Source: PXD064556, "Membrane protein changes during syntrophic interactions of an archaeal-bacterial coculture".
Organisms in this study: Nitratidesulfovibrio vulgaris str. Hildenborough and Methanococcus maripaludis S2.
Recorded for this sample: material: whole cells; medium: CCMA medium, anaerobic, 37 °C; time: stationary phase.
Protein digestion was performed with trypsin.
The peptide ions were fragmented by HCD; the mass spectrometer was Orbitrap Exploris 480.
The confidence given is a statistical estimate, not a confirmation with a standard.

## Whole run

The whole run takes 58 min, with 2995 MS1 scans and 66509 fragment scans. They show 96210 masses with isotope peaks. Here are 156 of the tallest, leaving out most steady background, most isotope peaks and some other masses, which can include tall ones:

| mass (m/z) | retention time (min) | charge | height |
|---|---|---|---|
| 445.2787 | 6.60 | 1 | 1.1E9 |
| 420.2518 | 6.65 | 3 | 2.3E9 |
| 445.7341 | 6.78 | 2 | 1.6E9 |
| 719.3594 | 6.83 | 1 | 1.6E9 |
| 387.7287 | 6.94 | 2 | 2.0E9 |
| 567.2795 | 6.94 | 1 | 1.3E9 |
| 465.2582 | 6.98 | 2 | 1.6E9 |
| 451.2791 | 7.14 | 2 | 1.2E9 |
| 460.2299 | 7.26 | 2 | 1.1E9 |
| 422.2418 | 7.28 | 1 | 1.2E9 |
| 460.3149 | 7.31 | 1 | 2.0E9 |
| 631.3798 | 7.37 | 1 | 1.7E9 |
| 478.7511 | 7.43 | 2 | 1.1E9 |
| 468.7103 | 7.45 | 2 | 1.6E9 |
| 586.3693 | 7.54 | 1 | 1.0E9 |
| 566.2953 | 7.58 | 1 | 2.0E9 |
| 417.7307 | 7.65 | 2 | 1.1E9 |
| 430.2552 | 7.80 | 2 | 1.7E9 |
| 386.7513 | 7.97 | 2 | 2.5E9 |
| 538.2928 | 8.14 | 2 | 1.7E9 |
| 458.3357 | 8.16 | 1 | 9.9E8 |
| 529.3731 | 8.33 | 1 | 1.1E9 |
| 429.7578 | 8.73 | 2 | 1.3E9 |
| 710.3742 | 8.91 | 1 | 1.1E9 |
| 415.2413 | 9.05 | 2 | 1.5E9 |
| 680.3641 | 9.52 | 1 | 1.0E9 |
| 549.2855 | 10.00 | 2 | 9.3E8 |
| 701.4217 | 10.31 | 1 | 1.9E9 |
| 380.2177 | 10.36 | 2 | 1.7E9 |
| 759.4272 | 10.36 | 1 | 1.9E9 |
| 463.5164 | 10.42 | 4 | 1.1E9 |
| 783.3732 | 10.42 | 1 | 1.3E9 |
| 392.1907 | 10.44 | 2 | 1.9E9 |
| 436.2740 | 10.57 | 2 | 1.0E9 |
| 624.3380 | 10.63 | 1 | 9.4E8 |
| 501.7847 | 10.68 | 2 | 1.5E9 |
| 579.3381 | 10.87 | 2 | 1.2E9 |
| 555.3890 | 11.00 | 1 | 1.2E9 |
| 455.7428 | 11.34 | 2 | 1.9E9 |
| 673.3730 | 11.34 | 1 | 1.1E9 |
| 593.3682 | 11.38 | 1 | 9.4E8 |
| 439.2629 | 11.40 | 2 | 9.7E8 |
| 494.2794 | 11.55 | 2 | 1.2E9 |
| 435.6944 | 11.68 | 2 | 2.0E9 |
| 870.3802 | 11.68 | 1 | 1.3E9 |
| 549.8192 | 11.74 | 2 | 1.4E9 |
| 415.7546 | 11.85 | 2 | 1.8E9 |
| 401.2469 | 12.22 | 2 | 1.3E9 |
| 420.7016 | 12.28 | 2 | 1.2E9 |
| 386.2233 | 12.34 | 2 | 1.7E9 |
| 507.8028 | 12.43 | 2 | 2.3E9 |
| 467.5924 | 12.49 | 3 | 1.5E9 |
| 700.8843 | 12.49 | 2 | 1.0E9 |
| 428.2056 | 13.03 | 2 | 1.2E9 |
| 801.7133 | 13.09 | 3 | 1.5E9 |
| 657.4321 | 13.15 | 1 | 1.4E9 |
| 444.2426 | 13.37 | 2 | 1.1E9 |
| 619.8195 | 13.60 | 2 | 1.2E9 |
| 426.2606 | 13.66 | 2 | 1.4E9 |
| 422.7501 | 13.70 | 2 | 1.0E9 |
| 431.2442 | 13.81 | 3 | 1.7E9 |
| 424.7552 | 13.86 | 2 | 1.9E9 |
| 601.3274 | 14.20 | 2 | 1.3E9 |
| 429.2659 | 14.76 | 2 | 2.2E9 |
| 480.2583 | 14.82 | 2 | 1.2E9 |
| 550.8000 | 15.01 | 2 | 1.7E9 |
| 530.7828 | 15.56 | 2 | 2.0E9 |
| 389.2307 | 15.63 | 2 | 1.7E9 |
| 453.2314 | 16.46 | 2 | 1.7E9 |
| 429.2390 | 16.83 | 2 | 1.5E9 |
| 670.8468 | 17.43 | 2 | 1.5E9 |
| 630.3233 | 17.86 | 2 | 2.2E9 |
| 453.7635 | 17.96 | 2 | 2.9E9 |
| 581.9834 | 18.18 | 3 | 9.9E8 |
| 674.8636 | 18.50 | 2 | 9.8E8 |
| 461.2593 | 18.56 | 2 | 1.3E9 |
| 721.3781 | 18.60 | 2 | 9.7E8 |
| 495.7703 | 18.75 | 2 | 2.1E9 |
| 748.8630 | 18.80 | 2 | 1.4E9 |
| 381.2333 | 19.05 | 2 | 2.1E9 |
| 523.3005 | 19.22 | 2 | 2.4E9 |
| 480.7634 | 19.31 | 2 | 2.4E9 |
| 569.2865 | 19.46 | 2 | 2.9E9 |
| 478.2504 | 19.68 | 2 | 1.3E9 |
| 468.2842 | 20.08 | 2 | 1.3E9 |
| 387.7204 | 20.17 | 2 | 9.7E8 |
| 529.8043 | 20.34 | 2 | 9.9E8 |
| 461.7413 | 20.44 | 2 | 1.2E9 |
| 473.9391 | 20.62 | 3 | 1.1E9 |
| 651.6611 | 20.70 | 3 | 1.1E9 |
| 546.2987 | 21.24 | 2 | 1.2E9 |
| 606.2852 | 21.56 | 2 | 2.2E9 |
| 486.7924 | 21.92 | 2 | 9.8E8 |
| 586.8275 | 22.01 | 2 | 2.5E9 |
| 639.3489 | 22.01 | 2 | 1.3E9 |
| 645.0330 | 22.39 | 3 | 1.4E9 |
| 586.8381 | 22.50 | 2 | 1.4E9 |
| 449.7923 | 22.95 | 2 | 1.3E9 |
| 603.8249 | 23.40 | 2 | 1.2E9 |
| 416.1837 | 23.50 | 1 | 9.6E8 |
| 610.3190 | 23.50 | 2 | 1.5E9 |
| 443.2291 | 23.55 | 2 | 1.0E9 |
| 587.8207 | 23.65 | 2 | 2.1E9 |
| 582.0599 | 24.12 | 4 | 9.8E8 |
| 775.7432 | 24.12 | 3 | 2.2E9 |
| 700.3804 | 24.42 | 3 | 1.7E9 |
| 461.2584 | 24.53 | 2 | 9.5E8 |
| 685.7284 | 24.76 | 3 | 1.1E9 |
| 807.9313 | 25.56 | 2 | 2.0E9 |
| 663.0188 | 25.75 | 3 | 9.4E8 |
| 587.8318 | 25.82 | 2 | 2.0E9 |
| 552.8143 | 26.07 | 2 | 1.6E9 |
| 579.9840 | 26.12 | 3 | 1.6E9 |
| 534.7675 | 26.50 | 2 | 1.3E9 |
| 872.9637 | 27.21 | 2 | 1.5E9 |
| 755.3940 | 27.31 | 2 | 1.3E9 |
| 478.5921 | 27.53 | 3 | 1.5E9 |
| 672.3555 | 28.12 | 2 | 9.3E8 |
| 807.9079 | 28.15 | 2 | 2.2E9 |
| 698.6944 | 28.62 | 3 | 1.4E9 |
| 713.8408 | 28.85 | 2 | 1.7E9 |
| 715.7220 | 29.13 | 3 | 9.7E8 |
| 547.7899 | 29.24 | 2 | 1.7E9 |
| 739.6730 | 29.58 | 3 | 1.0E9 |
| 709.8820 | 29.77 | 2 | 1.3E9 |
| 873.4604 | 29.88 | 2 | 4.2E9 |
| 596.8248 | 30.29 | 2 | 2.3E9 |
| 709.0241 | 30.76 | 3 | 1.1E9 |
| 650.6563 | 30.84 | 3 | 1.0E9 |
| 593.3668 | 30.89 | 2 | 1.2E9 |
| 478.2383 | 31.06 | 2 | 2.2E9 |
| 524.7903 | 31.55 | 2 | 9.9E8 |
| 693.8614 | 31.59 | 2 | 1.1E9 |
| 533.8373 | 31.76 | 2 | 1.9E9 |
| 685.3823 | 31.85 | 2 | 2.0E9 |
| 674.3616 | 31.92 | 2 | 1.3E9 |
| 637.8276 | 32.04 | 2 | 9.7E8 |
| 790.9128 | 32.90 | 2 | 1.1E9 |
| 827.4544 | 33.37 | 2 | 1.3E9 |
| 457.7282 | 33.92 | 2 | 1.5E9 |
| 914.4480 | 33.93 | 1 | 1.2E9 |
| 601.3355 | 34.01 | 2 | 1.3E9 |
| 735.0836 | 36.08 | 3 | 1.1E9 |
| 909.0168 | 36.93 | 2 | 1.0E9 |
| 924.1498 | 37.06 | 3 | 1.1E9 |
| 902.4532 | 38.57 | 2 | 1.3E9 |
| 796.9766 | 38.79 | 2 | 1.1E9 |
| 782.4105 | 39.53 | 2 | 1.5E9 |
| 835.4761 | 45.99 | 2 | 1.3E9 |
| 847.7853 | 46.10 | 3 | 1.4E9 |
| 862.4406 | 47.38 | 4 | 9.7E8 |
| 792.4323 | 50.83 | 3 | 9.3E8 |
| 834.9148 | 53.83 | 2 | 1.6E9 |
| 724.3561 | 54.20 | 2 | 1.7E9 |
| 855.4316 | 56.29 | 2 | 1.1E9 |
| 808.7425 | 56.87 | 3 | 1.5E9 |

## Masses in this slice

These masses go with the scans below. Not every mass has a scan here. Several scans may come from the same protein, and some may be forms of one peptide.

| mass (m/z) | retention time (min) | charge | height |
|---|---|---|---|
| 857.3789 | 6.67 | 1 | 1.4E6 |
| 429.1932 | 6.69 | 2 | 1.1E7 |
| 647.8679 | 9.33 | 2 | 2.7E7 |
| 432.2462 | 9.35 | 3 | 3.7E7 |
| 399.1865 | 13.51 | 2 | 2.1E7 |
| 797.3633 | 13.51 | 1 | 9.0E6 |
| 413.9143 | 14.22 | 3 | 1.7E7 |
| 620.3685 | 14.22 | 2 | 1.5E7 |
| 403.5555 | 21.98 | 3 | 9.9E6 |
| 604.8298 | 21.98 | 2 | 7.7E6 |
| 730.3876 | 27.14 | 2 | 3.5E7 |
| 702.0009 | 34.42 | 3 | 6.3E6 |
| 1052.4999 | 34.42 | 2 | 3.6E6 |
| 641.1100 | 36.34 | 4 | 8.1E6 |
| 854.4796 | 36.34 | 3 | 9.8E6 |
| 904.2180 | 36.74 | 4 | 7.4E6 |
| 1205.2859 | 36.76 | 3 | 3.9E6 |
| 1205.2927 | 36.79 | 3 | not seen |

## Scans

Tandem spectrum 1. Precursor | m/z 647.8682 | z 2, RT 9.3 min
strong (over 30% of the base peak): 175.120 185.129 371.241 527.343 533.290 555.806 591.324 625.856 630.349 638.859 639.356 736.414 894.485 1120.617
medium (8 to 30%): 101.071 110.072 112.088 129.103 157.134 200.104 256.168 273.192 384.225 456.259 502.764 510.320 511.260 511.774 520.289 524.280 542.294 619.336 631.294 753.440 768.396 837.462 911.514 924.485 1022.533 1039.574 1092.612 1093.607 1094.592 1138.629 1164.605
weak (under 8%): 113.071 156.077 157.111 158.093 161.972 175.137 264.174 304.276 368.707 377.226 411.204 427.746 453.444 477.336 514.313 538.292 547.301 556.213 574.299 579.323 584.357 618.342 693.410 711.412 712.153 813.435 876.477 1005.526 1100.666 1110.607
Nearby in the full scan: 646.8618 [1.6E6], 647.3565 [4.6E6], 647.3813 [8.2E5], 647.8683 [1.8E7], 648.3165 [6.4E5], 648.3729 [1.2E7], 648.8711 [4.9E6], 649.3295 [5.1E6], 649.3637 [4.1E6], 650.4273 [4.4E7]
Match: LAAQGTPERPVR, 99%
Protein: Alanine racemase (alr, Q72DH4, Nitratidesulfovibrio vulgaris)
Annotated peaks: 101.07: immonium Q | 112.09: immonium R-NH3 | 157.13: a(2) | 158.09: y(1)-NH3 | 175.12: y(1) | 185.13: b(2) | 200.10: int. AQ | 256.17: b(3) | 368.71: y(6)-NH3++ | 371.24: y(3) | 377.23: y(6)++ | 384.23: b(4) | 427.75: y(7)++ | 456.26: y(8)++ | 502.76: b(10)-NH3++ | 510.32: y(4)-NH3 | 511.77: y(9)-NH3++ | 520.29: y(9)++ | 524.28: b(6)-H2O | 527.34: y(4) | 542.29: b(6) | 555.81: y(10)++ | 579.32: int. PERPV | 591.32: y(11)++ | 638.86: precursor-H2O++ | 639.36: b(7) | 736.41: y(6)-NH3 | 753.44: y(6) | 768.40: b(8) | 837.46: y(7)-NH3 | 894.49: y(8)-NH3 | 911.51: y(8) | 924.49: b(9) | 1022.53: y(9)-NH3 | 1039.57: y(9) | 1110.61: y(10) | 1120.62: b(11) | 1164.61: y(11)-NH3

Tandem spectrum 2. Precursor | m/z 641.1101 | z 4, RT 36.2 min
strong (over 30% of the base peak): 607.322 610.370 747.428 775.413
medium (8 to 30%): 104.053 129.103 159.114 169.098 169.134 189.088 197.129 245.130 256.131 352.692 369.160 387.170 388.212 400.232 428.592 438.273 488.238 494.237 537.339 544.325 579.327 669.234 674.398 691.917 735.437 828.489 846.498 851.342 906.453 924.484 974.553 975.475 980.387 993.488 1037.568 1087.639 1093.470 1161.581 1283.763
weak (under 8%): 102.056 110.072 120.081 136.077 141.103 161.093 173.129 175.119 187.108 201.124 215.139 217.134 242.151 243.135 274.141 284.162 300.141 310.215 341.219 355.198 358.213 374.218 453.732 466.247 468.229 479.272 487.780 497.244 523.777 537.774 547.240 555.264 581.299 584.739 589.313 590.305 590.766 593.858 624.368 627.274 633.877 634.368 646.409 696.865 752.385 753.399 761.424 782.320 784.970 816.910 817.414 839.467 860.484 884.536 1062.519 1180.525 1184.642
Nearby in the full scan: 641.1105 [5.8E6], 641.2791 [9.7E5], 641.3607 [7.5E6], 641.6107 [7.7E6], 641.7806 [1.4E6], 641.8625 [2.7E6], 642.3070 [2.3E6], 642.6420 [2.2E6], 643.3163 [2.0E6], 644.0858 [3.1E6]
Match: HGEGLLPAMSVSVPVLQVHPLPAGR, 99%
Protein: Alanine racemase (alr, Q72DH4, Nitratidesulfovibrio vulgaris)
Annotated peaks: 102.06: immonium E | 104.05: immonium M | 110.07: immonium H | 141.10: int. PA-CO | 159.11: int. SV-CO | 169.10: int. PA | 169.13: int. VP-CO | 175.12: y(1) | 187.11: int. SV | 197.13: int. VP | 242.15: int. LQ | 256.13: int. SVS-H2O | 274.14: int. SVS | 284.16: int. SVP | 300.14: int. PAM | 310.22: int. PVL | 341.22: int. VLQ | 352.69: b(7)++ | 374.22: y(7)++ | 387.17: int. PAMS | 388.21: b(8)++ | 400.23: y(4) | 428.59: y(12)+++ | 438.27: int. PVLQ | 453.73: b(9)++ | 479.27: y(9)-NH3++ | 487.78: y(9)++ | 488.24: b(10)-H2O++ | 494.24: b(5) | 497.24: b(10)++ | 537.34: int. PVLQV | 537.77: b(11)-H2O++ | 544.33: y(10)++ | 579.33: a(6) | 589.31: b(6)-H2O | 593.86: y(11)++ | 607.32: b(6) | 610.37: y(6) | 633.88: y(12)-NH3++ | 674.40: int. PVLQVH | 691.92: y(13)++ | 735.44: y(14)++ | 747.43: y(7) | 775.41: b(8) | 784.97: y(15)++ | 828.49: y(16)++ | 846.50: y(8) | 906.45: b(9) | 974.55: y(9) | 975.48: b(10)-H2O | 993.49: b(10) | 1087.64: y(10) | 1161.58: b(12)-H2O | 1283.76: y(12)

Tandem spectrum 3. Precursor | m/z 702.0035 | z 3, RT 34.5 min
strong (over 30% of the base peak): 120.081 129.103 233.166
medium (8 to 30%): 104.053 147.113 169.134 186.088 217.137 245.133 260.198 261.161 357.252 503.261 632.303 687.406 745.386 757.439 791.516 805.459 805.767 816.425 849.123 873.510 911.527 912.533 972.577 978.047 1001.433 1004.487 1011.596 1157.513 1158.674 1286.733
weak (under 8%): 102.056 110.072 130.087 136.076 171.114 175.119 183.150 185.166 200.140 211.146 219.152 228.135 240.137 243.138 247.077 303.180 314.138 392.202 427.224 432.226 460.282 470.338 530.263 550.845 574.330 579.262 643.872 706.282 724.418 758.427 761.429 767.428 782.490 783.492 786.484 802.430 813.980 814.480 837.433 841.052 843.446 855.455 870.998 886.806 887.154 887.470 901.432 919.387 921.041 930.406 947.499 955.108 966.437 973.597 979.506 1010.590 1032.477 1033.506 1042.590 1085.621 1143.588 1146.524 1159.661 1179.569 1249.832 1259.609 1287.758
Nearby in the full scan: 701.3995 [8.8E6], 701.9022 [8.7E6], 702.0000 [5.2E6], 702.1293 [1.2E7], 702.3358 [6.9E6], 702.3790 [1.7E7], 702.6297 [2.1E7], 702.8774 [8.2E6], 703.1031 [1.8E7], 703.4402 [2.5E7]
Match: SDAYGHGLEAVGMALEAEGAR, 99%
Protein: Alanine racemase (alr, Q72DH4, Nitratidesulfovibrio vulgaris)
Annotated peaks: 102.06: immonium E | 104.05: immonium M | 110.07: immonium H | 136.08: immonium Y | 175.12: y(1) | 303.18: y(3) | 432.23: y(4) | 503.26: y(5) | 579.26: b(12)++ | 632.30: y(6) | 745.39: y(7) | 816.43: y(8) | 930.41: b(9) | 1001.43: b(10) | 1004.49: y(10) | 1157.51: b(12)
Probable co-eluting peptide: LMFVETNPIPIK, 2+, precursor 701.40. Ions: 147.11: y(1) | 245.13: b(2) | 260.20: y(2) | 357.25: y(3) | 392.20: b(3) | 470.34: y(4) | 911.53: y(8) | 1010.59: y(9)

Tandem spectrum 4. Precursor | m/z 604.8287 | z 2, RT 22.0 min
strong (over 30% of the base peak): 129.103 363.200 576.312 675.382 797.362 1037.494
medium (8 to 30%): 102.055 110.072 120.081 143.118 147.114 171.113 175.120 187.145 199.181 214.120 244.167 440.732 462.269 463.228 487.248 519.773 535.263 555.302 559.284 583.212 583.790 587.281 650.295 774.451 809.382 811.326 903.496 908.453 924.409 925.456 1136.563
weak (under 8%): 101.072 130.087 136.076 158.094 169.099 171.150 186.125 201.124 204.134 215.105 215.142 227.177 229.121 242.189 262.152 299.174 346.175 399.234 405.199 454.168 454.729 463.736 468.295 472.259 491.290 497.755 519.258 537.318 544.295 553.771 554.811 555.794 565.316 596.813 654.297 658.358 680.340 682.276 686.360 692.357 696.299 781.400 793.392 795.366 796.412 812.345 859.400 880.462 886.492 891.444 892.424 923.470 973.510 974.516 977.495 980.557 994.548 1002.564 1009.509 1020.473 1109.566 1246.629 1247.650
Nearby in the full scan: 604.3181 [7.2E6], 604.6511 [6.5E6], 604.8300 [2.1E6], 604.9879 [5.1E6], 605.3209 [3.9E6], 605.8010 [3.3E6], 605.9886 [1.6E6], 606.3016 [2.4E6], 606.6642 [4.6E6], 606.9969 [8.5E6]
Match: VALKFDTGMAR, 99%
Protein: Alanine racemase (alr, Q72DH4, Nitratidesulfovibrio vulgaris)
Annotated peaks: 120.08: immonium F | 143.12: a(2) | 158.09: y(1)-NH3 | 171.11: b(2) | 175.12: y(1) | 463.23: y(8)++ | 519.77: y(9)++ | 535.26: y(5) | 555.30: y(10)++ | 650.30: y(6) | 797.36: y(7) | 925.46: y(8) | 1109.57: y(10)
Probable co-eluting peptide: LLSNHDEVEVVNVTSR, 3+, precursor 604.32. Ions: 227.18: b(2) | 262.15: y(2) | 363.20: y(3) | 462.27: y(4) | 576.31: y(5) | 675.38: y(6) | 680.34: b(6) | 774.45: y(7) | 809.38: b(7) | 903.50: y(8) | 908.45: b(8) | 1002.56: y(9) | 1037.49: b(9) | 1136.56: b(10) | 1246.63: y(11)

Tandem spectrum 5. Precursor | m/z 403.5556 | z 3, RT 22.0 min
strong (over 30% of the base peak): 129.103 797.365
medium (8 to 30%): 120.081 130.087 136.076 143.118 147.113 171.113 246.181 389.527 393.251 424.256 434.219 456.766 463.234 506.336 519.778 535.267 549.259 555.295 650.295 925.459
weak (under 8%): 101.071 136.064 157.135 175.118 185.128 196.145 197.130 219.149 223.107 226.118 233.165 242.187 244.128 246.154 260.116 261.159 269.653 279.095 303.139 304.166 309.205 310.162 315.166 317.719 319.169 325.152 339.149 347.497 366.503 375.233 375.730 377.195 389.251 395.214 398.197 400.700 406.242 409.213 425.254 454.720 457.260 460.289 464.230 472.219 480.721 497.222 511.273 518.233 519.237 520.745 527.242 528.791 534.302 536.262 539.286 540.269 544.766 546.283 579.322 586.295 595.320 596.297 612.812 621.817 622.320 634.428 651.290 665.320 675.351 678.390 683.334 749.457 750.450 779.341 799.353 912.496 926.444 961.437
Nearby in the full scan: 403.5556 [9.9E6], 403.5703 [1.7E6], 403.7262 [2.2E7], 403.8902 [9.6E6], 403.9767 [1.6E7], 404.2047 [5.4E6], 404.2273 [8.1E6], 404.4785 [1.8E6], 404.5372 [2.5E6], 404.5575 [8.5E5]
Same neutral mass as scan 4, at another charge and at about the same time. Shared peaks include scan 4's y(1), y(5), y(6), y(7), y(8), y(8)++, y(9)++ and y(10)++.
Match: VALKFDTGMAR, 99%
Protein: Alanine racemase (alr, Q72DH4, Nitratidesulfovibrio vulgaris)
Annotated peaks: 120.08: immonium F | 143.12: a(2) | 171.11: b(2) | 175.12: y(1) | 246.15: y(2) | 377.20: y(3) | 434.22: y(4) | 454.72: y(8)-NH3++ | 463.23: y(8)++ | 519.78: y(9)++ | 535.27: y(5) | 546.28: y(10)-H2O++ | 555.30: y(10)++ | 650.30: y(6) | 797.37: y(7) | 925.46: y(8)

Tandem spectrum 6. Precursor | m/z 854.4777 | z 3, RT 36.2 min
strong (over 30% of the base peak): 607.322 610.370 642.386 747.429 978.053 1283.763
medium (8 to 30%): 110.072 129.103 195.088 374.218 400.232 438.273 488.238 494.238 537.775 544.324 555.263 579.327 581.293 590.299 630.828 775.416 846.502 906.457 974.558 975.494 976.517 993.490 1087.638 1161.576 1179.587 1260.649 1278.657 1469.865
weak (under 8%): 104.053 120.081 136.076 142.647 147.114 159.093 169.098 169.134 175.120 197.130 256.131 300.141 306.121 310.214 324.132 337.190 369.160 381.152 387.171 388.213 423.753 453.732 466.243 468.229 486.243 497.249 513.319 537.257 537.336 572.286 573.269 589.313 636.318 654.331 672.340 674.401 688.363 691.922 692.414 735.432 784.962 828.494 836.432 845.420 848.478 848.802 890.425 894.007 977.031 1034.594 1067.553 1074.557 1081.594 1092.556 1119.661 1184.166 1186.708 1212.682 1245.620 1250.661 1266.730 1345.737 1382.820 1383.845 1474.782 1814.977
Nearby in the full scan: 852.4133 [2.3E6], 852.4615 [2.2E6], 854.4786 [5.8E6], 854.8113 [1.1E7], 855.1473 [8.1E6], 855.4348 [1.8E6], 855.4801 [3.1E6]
The same neutral mass as scan 2, in a different charge state and at about the same time. The peaks in common include scan 2's y(9), y(10), y(10)++, y(12), y(13)++, y(14)++, y(15)++ and y(16)++.
Match: HGEGLLPAMSVSVPVLQVHPLPAGR, 99%
Protein: Alanine racemase (alr, Q72DH4, Nitratidesulfovibrio vulgaris)
Annotated peaks: 104.05: immonium M | 110.07: immonium H | 169.10: int. PA | 169.13: int. VP-CO | 175.12: y(1) | 195.09: b(2) | 197.13: int. VP | 300.14: int. PAM | 306.12: b(3)-H2O | 310.21: int. PVL | 324.13: b(3) | 374.22: y(7)++ | 381.15: b(4) | 387.17: int. PAMS | 388.21: b(8)++ | 400.23: y(4) | 423.75: y(8)++ | 438.27: int. PVLQ | 453.73: b(9)++ | 466.24: a(5) | 486.24: int. PAMSV | 488.24: b(10)-H2O++ | 494.24: b(5) | 497.25: b(10)++ | 513.32: y(5) | 537.78: b(11)-H2O++ | 544.32: y(10)++ | 573.27: int. PAMSVS | 579.33: a(6) | 581.29: b(12)-H2O++ | 589.31: b(6)-H2O | 590.30: b(12)++ | 607.32: b(6) | 610.37: y(6) | 630.83: b(13)-H2O++ | 642.39: y(12)++ | 674.40: int. PVLQVH | 688.36: b(14)++ | 691.92: y(13)++ | 735.43: y(14)++ | 747.43: y(7) | 775.42: b(8) | 784.96: y(15)++ | 828.49: y(16)++ | 846.50: y(8) | 848.48: precursor-H2O+++ | 848.80: precursor-NH3+++ | 894.01: y(17)++ | 906.46: b(9) | 974.56: y(9) | 978.05: y(19)++ | 993.49: b(10) | 1034.59: y(20)++ | 1074.56: b(11)-H2O | 1081.59: b(21)++ | 1087.64: y(10) | 1092.56: b(11) | 1119.66: y(22)++ | 1161.58: b(12)-H2O | 1179.59: b(12) | 1184.17: y(23)++ | 1186.71: y(11) | 1212.68: y(24)++ | 1250.66: a(13) | 1260.65: b(13)-H2O | 1266.73: y(12)-NH3 | 1278.66: b(13) | 1283.76: y(12) | 1382.82: y(13) | 1469.87: y(14) | 1474.78: b(15) | 1814.98: b(18)

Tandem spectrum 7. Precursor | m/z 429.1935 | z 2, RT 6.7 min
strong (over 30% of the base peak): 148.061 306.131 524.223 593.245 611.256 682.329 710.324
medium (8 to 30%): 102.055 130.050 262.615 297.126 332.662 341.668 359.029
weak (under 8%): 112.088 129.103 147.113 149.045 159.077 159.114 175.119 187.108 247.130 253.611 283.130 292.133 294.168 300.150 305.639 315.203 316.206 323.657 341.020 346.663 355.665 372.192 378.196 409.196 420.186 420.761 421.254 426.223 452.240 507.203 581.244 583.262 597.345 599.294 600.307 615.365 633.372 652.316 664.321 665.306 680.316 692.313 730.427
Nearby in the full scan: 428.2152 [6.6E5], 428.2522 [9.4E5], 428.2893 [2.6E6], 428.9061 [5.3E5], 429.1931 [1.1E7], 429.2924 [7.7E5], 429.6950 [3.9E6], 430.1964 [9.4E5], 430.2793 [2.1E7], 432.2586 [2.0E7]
Match: RHDDSVE, 99%
Protein: Alanine racemase (alr, Q72DH4, Nitratidesulfovibrio vulgaris)
Annotated peaks: 102.06: immonium E | 112.09: immonium R-NH3 | 130.05: y(1)-H2O | 148.06: y(1) | 159.11: int. SV-CO | 187.11: int. SV | 247.13: y(2) | 253.61: b(4)-H2O++ | 262.62: b(4)++ | 294.17: b(2) | 297.13: b(5)-H2O++ | 306.13: b(5)++ | 346.66: b(6)-H2O++ | 355.67: b(6)++ | 409.20: b(3) | 420.19: precursor-H2O++ | 524.22: b(4) | 583.26: a(5) | 593.25: b(5)-H2O | 611.26: b(5) | 682.33: a(6) | 692.31: b(6)-H2O | 710.32: b(6)

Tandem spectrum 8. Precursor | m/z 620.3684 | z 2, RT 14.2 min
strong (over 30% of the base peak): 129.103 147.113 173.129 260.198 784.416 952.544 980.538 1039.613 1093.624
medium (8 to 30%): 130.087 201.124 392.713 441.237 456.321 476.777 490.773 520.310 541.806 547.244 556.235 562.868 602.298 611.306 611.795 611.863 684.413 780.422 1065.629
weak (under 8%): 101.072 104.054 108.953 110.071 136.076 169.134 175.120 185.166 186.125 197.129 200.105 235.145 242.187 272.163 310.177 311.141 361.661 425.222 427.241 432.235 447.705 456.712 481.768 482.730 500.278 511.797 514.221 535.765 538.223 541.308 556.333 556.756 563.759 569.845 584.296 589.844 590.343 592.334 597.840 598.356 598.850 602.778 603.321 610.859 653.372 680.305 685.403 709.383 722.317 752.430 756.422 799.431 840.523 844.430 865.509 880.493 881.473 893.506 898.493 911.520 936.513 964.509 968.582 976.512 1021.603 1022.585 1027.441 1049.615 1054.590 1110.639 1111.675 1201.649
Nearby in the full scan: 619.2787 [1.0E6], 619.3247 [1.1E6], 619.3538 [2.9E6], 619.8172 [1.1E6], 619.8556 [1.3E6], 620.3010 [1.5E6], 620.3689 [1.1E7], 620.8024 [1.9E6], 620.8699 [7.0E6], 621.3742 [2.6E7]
Match: TVAQRPMPVIK, 99%
Protein: Alanine racemase (alr, Q72DH4, Nitratidesulfovibrio vulgaris)
Annotated peaks: 101.07: immonium Q | 104.05: immonium M | 129.10: y(1)-H2O | 130.09: y(1)-NH3 | 147.11: y(1) | 169.13: int. PV-CO | 173.13: a(2) | 197.13: int. PV | 200.11: int. AQ | 201.12: b(2) | 242.19: y(2)-H2O | 260.20: y(2) | 272.16: b(3) | 392.71: b(7)++ | 425.22: int. PMPV | 432.24: b(8)-H2O++ | 441.24: b(8)++ | 456.32: y(4) | 481.77: b(9)-H2O++ | 490.77: b(9)++ | 511.80: y(9)-NH3++ | 520.31: y(9)++ | 569.85: y(10)++ | 653.37: b(6) | 684.41: y(6) | 756.42: a(7) | 784.42: b(7) | 840.52: y(7) | 881.47: b(8) | 952.54: a(9) | 968.58: y(8) | 980.54: b(9) | 1022.59: y(9)-NH3 | 1039.61: y(9) | 1065.63: a(10) | 1093.62: b(10)

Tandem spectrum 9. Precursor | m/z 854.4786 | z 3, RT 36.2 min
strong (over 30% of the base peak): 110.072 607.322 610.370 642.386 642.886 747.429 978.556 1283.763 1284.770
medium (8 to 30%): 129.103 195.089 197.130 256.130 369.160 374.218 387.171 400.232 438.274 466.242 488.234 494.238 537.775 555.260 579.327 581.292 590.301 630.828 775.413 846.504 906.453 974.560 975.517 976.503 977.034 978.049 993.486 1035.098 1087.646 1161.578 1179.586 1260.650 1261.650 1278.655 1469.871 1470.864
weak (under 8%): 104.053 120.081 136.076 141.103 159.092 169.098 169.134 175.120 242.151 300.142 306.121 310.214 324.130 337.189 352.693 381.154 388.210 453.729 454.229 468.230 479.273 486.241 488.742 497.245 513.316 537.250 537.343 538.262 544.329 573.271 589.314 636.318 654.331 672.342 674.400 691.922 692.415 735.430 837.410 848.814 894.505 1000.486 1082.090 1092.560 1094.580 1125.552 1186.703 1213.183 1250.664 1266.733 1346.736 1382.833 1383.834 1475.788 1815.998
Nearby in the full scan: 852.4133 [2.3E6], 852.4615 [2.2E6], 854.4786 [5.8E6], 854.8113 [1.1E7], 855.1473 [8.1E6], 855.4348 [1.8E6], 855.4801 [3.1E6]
The same neutral mass as scan 2, in a different charge state and at about the same time. Recurring here: scan 2's y(7)++, y(8), y(9), y(10), y(10)++, y(12), y(13)++ and y(14)++.
Match: HGEGLLPAMSVSVPVLQVHPLPAGR, 99%
Protein: Alanine racemase (alr, Q72DH4, Nitratidesulfovibrio vulgaris)
Annotated peaks: 104.05: immonium M | 110.07: immonium H | 141.10: int. PA-CO | 169.10: int. PA | 169.13: int. VP-CO | 175.12: y(1) | 195.09: b(2) | 197.13: int. VP | 242.15: int. LQ | 306.12: b(3)-H2O | 310.21: int. PVL | 324.13: b(3) | 352.69: b(7)++ | 374.22: y(7)++ | 381.15: b(4) | 387.17: int. PAMS | 388.21: b(8)++ | 400.23: y(4) | 438.27: int. PVLQ | 453.73: b(9)++ | 454.23: b(9)++ isotope | 466.24: a(5) | 479.27: y(9)-NH3++ | 486.24: int. PAMSV | 494.24: b(5) | 497.25: b(10)++ | 513.32: y(5) | 537.34: int. PVLQV | 537.78: b(11)-H2O++ | 544.33: y(10)++ | 573.27: int. PAMSVS | 579.33: a(6) | 581.29: b(12)-H2O++ | 589.31: b(6)-H2O | 590.30: b(12)++ | 607.32: b(6) | 610.37: y(6) | 630.83: b(13)-H2O++ | 642.39: y(12)++ | 642.89: y(12)++ isotope | 674.40: int. PVLQVH | 691.92: y(13)++ | 735.43: y(14)++ | 747.43: y(7) | 775.41: b(8) | 846.50: y(8) | 906.45: b(9) | 974.56: y(9) | 978.05: y(19)++ | 993.49: b(10) | 1087.65: y(10) | 1092.56: b(11) | 1161.58: b(12)-H2O | 1179.59: b(12) | 1186.70: y(11) | 1250.66: a(13) | 1260.65: b(13)-H2O | 1261.65: b(13)-H2O isotope | 1266.73: y(12)-NH3 | 1278.66: b(13) | 1283.76: y(12) | 1284.77: y(12) isotope | 1382.83: y(13) | 1383.83: y(13) isotope | 1469.87: y(14) | 1470.86: y(14) isotope

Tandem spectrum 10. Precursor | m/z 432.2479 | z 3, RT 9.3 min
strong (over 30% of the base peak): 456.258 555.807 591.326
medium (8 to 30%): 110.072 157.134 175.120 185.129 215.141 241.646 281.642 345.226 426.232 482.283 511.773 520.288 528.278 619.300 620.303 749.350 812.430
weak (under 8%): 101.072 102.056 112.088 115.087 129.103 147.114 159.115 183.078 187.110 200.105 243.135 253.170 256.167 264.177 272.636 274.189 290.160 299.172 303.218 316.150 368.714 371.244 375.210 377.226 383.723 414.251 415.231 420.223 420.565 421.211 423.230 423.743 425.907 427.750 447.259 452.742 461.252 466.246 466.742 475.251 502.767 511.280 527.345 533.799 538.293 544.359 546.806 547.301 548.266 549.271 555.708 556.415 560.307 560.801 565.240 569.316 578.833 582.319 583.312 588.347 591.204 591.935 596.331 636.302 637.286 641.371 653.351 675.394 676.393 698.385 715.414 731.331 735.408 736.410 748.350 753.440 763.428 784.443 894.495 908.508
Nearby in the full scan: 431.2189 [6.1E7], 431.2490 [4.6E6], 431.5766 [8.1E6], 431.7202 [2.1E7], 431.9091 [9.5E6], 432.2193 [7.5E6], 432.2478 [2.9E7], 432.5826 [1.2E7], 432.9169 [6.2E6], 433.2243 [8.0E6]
Same neutral mass as scan 1, at another charge and at about the same time. Recurring here: scan 1's y(4), y(6), y(6)++, y(7)++, y(8)++, y(9)++, y(10)++ and y(11)++.
Match: LAAQGTPERPVR, 99%
Protein: Alanine racemase (alr, Q72DH4, Nitratidesulfovibrio vulgaris)
Annotated peaks: 101.07: immonium Q | 102.06: immonium E | 112.09: immonium R-NH3 | 157.13: a(2) | 175.12: y(1) | 185.13: b(2) | 200.11: int. AQ | 256.17: b(3) | 264.18: y(4)++ | 274.19: y(2) | 368.71: y(6)-NH3++ | 371.24: y(3) | 377.23: y(6)++ | 427.75: y(7)++ | 447.26: y(8)-H2O++ | 456.26: y(8)++ | 502.77: b(10)-NH3++ | 511.28: b(10)++ | 511.77: y(9)-NH3++ | 520.29: y(9)++ | 527.35: y(4) | 546.81: y(10)-H2O++ | 555.81: y(10)++ | 582.32: y(11)-H2O++ | 591.33: y(11)++ | 736.41: y(6)-NH3 | 753.44: y(6)

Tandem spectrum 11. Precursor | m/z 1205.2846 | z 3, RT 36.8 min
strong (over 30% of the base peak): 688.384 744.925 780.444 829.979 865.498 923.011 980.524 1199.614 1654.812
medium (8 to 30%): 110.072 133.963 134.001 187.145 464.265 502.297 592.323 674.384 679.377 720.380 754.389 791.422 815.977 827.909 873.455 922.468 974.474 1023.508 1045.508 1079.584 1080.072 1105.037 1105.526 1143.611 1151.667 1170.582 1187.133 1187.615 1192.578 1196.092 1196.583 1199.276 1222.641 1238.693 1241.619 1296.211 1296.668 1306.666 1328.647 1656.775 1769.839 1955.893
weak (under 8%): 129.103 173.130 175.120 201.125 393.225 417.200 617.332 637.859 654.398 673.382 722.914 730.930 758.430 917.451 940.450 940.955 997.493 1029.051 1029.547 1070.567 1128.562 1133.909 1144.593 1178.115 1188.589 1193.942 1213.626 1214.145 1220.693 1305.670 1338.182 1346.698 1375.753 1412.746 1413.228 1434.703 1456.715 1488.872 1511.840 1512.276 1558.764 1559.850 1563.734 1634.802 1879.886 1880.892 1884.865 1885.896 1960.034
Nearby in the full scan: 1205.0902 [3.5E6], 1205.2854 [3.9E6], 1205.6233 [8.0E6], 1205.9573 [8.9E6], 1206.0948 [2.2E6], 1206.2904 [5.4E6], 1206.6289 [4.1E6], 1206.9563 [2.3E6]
Match: TLPSVRPVMAVSHLAVADDPTQSAFTMAQGAAFAR, 99%
Protein: Alanine racemase (alr, Q72DH4, Nitratidesulfovibrio vulgaris)
Annotated peaks: 110.07: immonium H | 175.12: y(1) | 187.15: a(2) | 393.23: y(3) | 464.27: y(4) | 592.32: y(6) | 654.40: b(6) | 679.38: b(13)-H2O++ | 688.38: b(13)++ | 720.38: y(7) | 744.93: b(14)++ | 780.44: b(15)++ | 791.42: y(8) | 827.91: y(16)++ | 829.98: b(16)++ | 865.50: b(17)++ | 922.47: y(9) | 923.01: b(18)++ | 980.52: b(19)++ | 1023.51: y(10) | 1029.05: b(20)++ | 1029.55: b(20)++ isotope | 1070.57: b(21)-H2O++ | 1079.58: b(21)++ | 1133.91: y(33)+++ | 1143.61: b(22)++ | 1151.67: b(11) | 1170.58: y(11) | 1178.12: b(23)-H2O++ | 1187.13: b(23)++ | 1188.59: y(23)++ | 1199.28: precursor-H2O+++ | 1199.61: precursor-NH3+++ | 1213.63: b(24)-H2O++ | 1220.69: b(12)-H2O | 1222.64: b(24)++ | 1238.69: b(12) | 1241.62: y(12) | 1328.65: y(13) | 1338.18: b(26)-NH3++ | 1346.70: b(26)++ | 1375.75: b(13) | 1456.72: y(14) | 1654.81: y(16) | 1769.84: y(17) | 1884.87: y(18) | 1955.89: y(19) | 1960.03: b(19)
Probable co-eluting peptide: TVSELGSTAEEIFAGYHDVQQK, 2+, precursor 1205.09. Ions: 201.13: b(2) | 417.20: b(4) | 617.33: y(5) | 754.39: y(6) | 917.45: y(7) | 974.47: y(8) | 1045.51: y(9) | 1192.58: y(10) | 1305.67: y(11) | 1434.70: y(12) | 1879.89: y(17)

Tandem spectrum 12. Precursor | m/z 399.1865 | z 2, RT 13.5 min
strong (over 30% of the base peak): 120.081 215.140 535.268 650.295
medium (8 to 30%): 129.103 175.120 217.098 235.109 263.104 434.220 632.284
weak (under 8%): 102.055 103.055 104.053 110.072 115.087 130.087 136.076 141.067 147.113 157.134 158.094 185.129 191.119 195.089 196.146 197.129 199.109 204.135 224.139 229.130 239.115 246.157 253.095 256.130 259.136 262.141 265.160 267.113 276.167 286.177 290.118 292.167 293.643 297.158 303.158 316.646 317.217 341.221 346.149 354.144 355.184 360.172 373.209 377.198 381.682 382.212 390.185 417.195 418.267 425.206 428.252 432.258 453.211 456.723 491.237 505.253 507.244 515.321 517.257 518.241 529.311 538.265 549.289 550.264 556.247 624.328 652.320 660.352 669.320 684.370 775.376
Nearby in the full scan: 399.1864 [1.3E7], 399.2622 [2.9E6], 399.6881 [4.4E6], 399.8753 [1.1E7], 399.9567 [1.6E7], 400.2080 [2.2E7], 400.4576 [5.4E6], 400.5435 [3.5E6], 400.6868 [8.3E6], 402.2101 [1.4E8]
Relative to scan 4, the neutral mass is about 411.28 Da lighter. The peaks in common include scan 4's y(1), y(5) and y(6).
Match: FDTGMAR, 99%
Protein: Alanine racemase (alr, Q72DH4, Nitratidesulfovibrio vulgaris)
Annotated peaks: 104.05: immonium M | 120.08: immonium F | 158.09: y(1)-NH3 | 175.12: y(1) | 229.13: y(2)-NH3 | 235.11: a(2) | 246.16: y(2) | 263.10: b(2) | 290.12: int. TGM | 316.65: y(6)-H2O++ | 360.17: y(3)-NH3 | 377.20: y(3) | 417.20: y(4)-NH3 | 434.22: y(4) | 517.26: y(5)-H2O | 518.24: y(5)-NH3 | 535.27: y(5) | 632.28: y(6)-H2O | 650.30: y(6)
Probable co-eluting peptide: AITHDMPGVTR, 3+, precursor 399.87. Ions: 185.13: b(2) | 276.17: y(2) | 286.18: b(3) | 432.26: y(4) | 529.31: y(5) | 538.27: b(5) | 660.35: y(6) | 775.38: y(7)

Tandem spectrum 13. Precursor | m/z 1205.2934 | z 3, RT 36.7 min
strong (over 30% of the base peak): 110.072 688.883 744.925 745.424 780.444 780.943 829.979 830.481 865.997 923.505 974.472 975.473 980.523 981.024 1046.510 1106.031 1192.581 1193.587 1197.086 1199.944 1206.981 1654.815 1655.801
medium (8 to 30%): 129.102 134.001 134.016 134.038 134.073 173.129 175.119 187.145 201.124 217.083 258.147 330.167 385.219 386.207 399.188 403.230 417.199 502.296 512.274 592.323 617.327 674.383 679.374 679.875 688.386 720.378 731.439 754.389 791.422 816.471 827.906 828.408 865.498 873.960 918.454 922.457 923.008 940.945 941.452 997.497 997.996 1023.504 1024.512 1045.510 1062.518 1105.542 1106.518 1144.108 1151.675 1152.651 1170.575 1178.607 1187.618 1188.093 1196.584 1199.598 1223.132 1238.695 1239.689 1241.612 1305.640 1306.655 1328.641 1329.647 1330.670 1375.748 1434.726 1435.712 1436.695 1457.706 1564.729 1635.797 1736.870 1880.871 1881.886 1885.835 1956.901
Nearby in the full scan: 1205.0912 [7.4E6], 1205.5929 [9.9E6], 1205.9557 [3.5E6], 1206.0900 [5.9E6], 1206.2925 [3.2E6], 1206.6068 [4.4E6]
The same precursor as scan 11 and at about the same time. Shared peaks include scan 11's y(8), y(9), y(10), y(11), y(12), y(13), y(16) and y(16)++.
Match: TLPSVRPVMAVSHLAVADDPTQSAFTMAQGAAFAR, 99%
Protein: Alanine racemase (alr, Q72DH4, Nitratidesulfovibrio vulgaris)
Annotated peaks: 110.07: immonium H | 175.12: y(1) | 187.15: a(2) | 258.15: int. AVS | 592.32: y(6) | 679.37: b(13)-H2O++ | 679.88: b(13)-NH3++ | 688.39: b(13)++ | 688.88: b(13)++ isotope | 720.38: y(7) | 744.93: b(14)++ | 745.42: b(14)++ isotope | 780.44: b(15)++ | 780.94: b(15)++ isotope | 791.42: y(8) | 827.91: y(16)++ | 829.98: b(16)++ | 830.48: b(16)++ isotope | 865.50: b(17)++ | 922.46: y(9) | 923.01: b(18)++ | 923.51: b(18)++ isotope | 980.52: b(19)++ | 981.02: b(19)++ isotope | 1023.50: y(10) | 1024.51: y(10) isotope | 1151.68: b(11) | 1170.58: y(11) | 1178.61: b(23)-NH3++ | 1199.60: precursor-NH3+++ | 1238.70: b(12) | 1239.69: b(12) isotope | 1241.61: y(12) | 1328.64: y(13) | 1329.65: y(13) isotope | 1375.75: b(13) | 1654.82: y(16)
Probable co-eluting peptide: TVSELGSTAEEIFAGYHDVQQK, 2+, precursor 1205.09. Ions: 201.12: b(2) | 403.23: y(3) | 417.20: b(4) | 502.30: y(4) | 617.33: y(5) | 754.39: y(6) | 974.47: y(8) | 1045.51: y(9) | 1192.58: y(10)

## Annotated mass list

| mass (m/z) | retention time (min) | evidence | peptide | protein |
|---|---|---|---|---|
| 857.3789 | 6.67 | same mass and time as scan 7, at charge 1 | RHDDSVE | alr |
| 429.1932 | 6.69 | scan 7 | RHDDSVE | alr |
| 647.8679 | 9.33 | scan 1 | LAAQGTPERPVR | alr |
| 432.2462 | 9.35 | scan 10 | LAAQGTPERPVR | alr |
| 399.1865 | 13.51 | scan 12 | FDTGMAR | alr |
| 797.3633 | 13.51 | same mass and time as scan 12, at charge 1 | FDTGMAR | alr |
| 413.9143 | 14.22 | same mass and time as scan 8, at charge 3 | TVAQRPMPVIK | alr |
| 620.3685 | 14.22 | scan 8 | TVAQRPMPVIK | alr |
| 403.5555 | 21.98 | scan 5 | VALKFDTGMAR | alr |
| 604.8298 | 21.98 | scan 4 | VALKFDTGMAR | alr |
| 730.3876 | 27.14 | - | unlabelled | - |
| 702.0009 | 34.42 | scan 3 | SDAYGHGLEAVGMALEAEGAR | alr |
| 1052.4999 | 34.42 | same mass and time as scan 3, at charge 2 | SDAYGHGLEAVGMALEAEGAR | alr |
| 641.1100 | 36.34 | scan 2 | HGEGLLPAMSVSVPVLQVHPLPAGR | alr |
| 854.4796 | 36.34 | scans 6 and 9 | HGEGLLPAMSVSVPVLQVHPLPAGR | alr |
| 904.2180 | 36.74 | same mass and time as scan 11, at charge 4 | TLPSVRPVMAVSHLAVADDPTQSAFTMAQGAAFAR | alr |
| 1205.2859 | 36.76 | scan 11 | TLPSVRPVMAVSHLAVADDPTQSAFTMAQGAAFAR | alr |
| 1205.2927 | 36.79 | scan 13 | TLPSVRPVMAVSHLAVADDPTQSAFTMAQGAAFAR | alr |

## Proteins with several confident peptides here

- Scans 1, 2, 3, 4, 5, 6, 7, 8, 9, 10, 11, 12 and 13: 8 peptides of Alanine racemase (alr, Q72DH4, Nitratidesulfovibrio vulgaris). These scans cover residues 26-57, 112-134, 151-185, 238-262 and 370-376 of its 376 residues.